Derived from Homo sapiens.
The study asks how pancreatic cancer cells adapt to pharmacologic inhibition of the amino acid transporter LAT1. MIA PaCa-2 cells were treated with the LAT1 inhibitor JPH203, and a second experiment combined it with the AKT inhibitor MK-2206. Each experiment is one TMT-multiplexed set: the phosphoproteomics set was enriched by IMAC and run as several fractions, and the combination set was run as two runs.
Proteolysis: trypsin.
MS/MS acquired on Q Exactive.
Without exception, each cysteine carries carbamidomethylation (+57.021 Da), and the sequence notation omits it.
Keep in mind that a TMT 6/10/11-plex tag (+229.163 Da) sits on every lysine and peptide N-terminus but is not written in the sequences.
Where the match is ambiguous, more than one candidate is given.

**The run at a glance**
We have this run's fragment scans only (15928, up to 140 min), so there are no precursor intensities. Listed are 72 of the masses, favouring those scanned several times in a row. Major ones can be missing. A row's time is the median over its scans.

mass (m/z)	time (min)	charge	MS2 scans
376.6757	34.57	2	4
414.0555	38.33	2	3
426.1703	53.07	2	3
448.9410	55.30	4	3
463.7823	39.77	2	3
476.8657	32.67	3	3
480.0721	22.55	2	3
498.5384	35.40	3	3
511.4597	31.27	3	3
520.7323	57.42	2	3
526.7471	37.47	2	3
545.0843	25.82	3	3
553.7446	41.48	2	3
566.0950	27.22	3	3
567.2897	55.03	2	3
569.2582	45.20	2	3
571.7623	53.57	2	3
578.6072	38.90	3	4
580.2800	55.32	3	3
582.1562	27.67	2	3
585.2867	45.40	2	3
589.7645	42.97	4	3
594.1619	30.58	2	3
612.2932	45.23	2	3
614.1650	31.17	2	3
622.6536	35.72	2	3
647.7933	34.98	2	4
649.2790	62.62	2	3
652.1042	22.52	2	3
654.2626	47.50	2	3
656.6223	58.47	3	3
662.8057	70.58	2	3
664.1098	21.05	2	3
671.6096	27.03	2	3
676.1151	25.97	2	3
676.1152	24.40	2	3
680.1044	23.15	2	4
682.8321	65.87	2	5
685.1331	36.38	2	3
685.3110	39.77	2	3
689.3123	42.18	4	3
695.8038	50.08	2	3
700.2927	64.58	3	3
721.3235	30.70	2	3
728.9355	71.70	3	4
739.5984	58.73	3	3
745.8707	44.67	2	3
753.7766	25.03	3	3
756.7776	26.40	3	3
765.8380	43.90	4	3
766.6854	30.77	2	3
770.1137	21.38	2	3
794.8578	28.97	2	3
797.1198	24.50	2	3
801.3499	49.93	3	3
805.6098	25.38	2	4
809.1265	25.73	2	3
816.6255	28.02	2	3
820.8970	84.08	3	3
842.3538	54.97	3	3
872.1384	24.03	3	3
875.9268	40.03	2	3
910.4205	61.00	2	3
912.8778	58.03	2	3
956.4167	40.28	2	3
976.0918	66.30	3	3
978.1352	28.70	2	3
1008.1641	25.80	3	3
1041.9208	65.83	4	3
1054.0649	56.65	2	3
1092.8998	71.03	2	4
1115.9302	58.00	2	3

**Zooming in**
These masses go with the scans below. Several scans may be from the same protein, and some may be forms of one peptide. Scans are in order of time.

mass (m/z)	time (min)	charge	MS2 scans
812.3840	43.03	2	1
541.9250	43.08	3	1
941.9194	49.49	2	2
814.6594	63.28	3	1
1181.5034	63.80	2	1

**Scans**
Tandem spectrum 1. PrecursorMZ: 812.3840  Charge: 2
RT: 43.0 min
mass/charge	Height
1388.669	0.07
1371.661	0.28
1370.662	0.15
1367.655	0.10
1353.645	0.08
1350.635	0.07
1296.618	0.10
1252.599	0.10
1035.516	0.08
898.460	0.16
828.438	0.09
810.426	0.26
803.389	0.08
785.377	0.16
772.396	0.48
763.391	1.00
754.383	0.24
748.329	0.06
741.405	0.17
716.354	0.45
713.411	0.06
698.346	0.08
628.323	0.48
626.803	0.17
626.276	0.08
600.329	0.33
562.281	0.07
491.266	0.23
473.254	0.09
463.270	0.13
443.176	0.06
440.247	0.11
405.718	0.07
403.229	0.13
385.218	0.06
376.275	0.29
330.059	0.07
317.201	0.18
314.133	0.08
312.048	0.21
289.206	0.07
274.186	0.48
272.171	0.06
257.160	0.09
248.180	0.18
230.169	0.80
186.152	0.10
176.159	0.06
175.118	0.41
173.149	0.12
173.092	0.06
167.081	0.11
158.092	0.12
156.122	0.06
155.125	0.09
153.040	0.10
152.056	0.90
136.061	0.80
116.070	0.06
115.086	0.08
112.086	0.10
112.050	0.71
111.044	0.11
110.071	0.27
Proposed sequence: SSSHLS[+79.9663]PSEEVR (confidence 0.98)
Peak annotations:
* 763.391 = precursor-H3PO4++
* 230.169 = intact tag
* 274.186 = y2
* 628.323 = b4
* 716.354 = y6
* 175.118 = y1
* 600.329 = a4
* 110.071 = Imm-H
* 810.426 = b6-H3PO4
* 491.266 = b3
* 317.201 = b1
* 741.405 = b5
* 626.803 = b10-H3PO4++
* 785.377 = y7-H3PO4
* 898.460 = y8-H3PO4
* 463.270 = a3
* 403.229 = y3
* 158.092 = y1-NH3
* 1252.599 = b10-H3PO4
* 112.086 = Imm-R-NH3
* 473.254 = b3-H2O
* 257.160 = y2-NH3
* 314.133 = int(PSE)
* 698.346 = y6-H2O
* 1035.516 = y9-H3PO4
* 562.281 = b9-H3PO4++
* 289.206 = a1
* 405.718 = b6-H3PO4++
* 713.411 = a5
* 385.218 = y3-H2O
* 443.176 = int(PSEE)

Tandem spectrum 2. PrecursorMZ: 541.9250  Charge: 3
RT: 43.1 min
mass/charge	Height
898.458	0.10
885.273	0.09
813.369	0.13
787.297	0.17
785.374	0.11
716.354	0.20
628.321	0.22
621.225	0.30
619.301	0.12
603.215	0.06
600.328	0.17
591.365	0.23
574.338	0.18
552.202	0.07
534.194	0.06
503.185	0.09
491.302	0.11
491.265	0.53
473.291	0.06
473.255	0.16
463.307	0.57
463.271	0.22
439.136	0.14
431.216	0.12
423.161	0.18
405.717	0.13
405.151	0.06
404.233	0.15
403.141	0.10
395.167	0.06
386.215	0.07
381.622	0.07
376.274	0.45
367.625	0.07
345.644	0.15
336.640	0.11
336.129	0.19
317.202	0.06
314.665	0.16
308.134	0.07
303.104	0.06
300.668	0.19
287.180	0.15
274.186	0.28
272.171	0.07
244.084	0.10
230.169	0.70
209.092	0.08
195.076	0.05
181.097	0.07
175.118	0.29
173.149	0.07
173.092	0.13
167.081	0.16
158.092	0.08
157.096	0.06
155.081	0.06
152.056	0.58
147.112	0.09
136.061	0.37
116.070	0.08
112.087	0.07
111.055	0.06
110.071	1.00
Same neutral mass as scan 1, in a different charge state and at about the same time. Shared peaks include scan 1's b1, b3, b4, y1, y2 and y6.
Proposed sequence: SSSHLS[+79.9663]PSEEVR (confidence 0.99)
Peak annotations:
* 110.071 = Imm-H
* 230.169 = intact tag
* 491.265 = b3
* 175.118 = y1
* 274.186 = y2
* 628.321 = b4
* 463.271 = a3
* 716.354 = y6
* 600.328 = a4
* 314.665 = b4++
* 473.255 = b3-H2O
* 404.233 = b2
* 405.717 = b6-H3PO4++
* 619.301 = y5
* 785.374 = y7-H3PO4
* 898.458 = y8-H3PO4
* 158.092 = y1-NH3
* 112.087 = Imm-R-NH3
* 317.202 = b1

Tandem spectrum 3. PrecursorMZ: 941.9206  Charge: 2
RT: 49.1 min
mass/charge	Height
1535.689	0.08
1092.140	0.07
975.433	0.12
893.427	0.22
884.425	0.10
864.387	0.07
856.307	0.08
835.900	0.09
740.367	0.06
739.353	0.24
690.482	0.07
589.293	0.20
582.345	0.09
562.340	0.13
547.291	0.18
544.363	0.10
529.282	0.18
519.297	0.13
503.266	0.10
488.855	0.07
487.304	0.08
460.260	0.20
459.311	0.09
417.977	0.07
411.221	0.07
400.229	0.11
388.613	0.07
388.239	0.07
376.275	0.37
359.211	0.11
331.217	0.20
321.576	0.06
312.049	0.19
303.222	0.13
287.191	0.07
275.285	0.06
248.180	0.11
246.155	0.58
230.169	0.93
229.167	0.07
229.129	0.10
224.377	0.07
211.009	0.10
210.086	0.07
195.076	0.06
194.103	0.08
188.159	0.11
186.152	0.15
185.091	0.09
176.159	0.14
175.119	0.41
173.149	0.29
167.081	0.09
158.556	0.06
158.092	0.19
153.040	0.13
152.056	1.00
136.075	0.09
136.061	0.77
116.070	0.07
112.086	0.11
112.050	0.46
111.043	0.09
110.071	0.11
Proposed sequence: TESPPS[+79.9663]PSSDVEDAR (confidence 0.95)
Peak annotations:
* 230.169 = intact tag
* 246.155 = y2
* 175.119 = y1
* 589.293 = y5
* 331.217 = b1
* 460.260 = b2
* 158.092 = y1-NH3
* 529.282 = b3-H2O
* 547.291 = b3
* 303.222 = a1
* 519.297 = a3
* 975.433 = y9
* 112.086 = Imm-R-NH3
* 229.129 = y2-NH3

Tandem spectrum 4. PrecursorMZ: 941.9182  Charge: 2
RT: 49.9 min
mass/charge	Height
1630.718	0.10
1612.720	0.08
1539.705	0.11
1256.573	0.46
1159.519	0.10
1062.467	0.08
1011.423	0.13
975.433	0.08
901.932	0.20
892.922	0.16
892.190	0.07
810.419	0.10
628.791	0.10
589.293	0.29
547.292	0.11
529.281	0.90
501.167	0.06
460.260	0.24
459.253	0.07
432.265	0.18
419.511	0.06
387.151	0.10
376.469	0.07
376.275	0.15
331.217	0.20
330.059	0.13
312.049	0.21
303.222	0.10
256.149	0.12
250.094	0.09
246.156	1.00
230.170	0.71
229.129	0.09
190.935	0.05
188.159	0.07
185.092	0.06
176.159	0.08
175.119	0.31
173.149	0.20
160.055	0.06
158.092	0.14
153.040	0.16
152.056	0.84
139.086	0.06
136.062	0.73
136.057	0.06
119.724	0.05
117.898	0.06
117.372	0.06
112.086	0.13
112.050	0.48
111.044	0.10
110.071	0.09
The same precursor as scan 3. A modification may sit on another residue here, which would move the fragments between the two sites. The peaks in common include scan 3's b1, b2, y1, y2, y5 and y9.
Proposed sequence: TES[+79.9663]PPSPSSDVEDAR (confidence 0.99)
Peak annotations:
* 246.156 = y2
* 529.281 = b3-H3PO4
* 230.170 = intact tag
* 1256.573 = y12
* 175.119 = y1
* 589.293 = y5
* 460.260 = b2
* 331.217 = b1
* 432.265 = a2
* 892.922 = precursor-H3PO4++
* 158.092 = y1-NH3
* 112.086 = Imm-R-NH3
* 1539.705 = b13-H3PO4
* 810.419 = b6-H3PO4
* 387.151 = int(PSSD)
* 628.791 = y12++
* 1159.519 = y11
* 303.222 = a1
* 229.129 = y2-NH3
* 975.433 = y9
* 1062.467 = y10
* 185.092 = int(PS)

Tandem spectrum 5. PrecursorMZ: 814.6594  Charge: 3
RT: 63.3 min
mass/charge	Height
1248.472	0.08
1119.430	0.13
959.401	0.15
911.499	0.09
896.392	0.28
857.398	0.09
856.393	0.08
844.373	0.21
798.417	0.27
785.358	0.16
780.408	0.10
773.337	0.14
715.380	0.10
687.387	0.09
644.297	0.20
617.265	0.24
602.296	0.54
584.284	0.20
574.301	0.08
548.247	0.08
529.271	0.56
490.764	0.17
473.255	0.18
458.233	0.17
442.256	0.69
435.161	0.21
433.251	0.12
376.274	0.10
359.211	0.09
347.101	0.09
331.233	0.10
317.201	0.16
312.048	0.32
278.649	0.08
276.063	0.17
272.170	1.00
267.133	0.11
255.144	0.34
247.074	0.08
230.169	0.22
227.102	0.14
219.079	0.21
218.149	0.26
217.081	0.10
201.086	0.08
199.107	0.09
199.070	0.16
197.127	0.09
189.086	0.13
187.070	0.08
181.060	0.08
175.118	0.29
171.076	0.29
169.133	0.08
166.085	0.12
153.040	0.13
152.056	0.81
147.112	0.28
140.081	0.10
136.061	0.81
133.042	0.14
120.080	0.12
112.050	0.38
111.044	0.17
Proposed sequence: SSS[+79.9663]EIT[+79.9663]LSECDAEDAGEPR (confidence 0.65) / SS[+79.9663]SEIT[+79.9663]LSECDAEDAGEPR (confidence 0.25) / SSS[+79.9663]EITLS[+79.9663]ECDAEDAGEPR (confidence 0.10)
These differ only in where the modification sits.
Peak annotations (first sequence):
* 272.170 = y2
* 529.271 = y5
* 602.296 = b4-H3PO4
* 255.144 = y2-NH3
* 175.118 = y1
* 896.392 = b6-H3PO4
* 230.169 = intact tag
* 844.373 = y8
* 644.297 = y6
* 473.255 = b3-H3PO4
* 458.233 = y4
* 317.201 = b1
* 959.401 = y9
* 133.042 = Imm-C(cam)
* 773.337 = y7
* 1119.430 = y10
* 715.380 = b5-H3PO4
* 347.101 = int(CDA)
* 1248.472 = y11

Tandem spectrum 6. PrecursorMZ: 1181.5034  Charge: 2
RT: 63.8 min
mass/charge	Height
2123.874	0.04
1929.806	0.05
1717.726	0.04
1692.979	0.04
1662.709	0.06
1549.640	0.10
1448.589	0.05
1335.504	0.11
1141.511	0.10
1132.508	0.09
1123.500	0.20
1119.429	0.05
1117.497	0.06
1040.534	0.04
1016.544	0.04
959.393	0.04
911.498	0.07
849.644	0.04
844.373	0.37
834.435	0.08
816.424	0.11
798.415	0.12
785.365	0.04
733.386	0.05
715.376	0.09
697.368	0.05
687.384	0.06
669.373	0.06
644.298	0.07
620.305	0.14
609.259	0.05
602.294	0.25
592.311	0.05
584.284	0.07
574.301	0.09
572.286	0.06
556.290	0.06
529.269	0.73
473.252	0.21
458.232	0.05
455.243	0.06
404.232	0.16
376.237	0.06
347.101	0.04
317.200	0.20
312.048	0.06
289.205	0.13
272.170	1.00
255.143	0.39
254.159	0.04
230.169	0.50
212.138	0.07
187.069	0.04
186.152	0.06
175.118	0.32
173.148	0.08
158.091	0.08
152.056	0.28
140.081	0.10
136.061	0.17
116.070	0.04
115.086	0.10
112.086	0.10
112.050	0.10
Proposed sequence: SSSEIT[+79.9663]LSECDAEDAGEPR (confidence 0.80) / SSS[+79.9663]EITLSECDAEDAGEPR (confidence 0.15)
These differ only in where the modification sits.
Peak annotations (first sequence):
* 272.170 = y2
* 529.269 = y5
* 230.169 = intact tag
* 255.143 = y2-NH3
* 844.373 = y8
* 175.118 = y1
* 602.294 = b4-H2O
* 473.252 = b3-H2O
* 317.200 = b1
* 404.232 = b2
* 620.305 = b4
* 289.205 = a1
* 1335.504 = y12
* 816.424 = b6-H3PO4
* 112.086 = Imm-R-NH3
* 715.376 = b5-H2O
* 1132.508 = precursor-H3PO4++
* 158.091 = y1-NH3
* 644.298 = y6
* 376.237 = a2
* 1448.589 = y13
* 592.311 = a4
* 1119.429 = y10
* 458.232 = y4
* 733.386 = b5
* 1016.544 = b8-H3PO4
* 254.159 = y2-H2O
* 347.101 = int(CDA)
* 959.393 = y9
* 187.069 = int(DA)

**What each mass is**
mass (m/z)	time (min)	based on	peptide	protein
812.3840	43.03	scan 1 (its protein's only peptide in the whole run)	SSSHLS[+79.9663]PSEEVR	TASOR2 (rests on one peptide)
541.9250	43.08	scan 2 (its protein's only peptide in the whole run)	SSSHLS[+79.9663]PSEEVR	TASOR2 (rests on one peptide)
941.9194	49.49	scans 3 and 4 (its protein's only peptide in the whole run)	TES[+79.9663]PPSPSSDVEDAR	LZTS2 (rests on one peptide)
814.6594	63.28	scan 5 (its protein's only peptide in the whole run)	SSS[+79.9663]EIT[+79.9663]LSECDAEDAGEPR (site uncertain)	SIPA1L3 (rests on one peptide)
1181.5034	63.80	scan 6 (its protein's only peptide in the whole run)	SSSEIT[+79.9663]LSECDAEDAGEPR (site uncertain)	SIPA1L3 (rests on one peptide)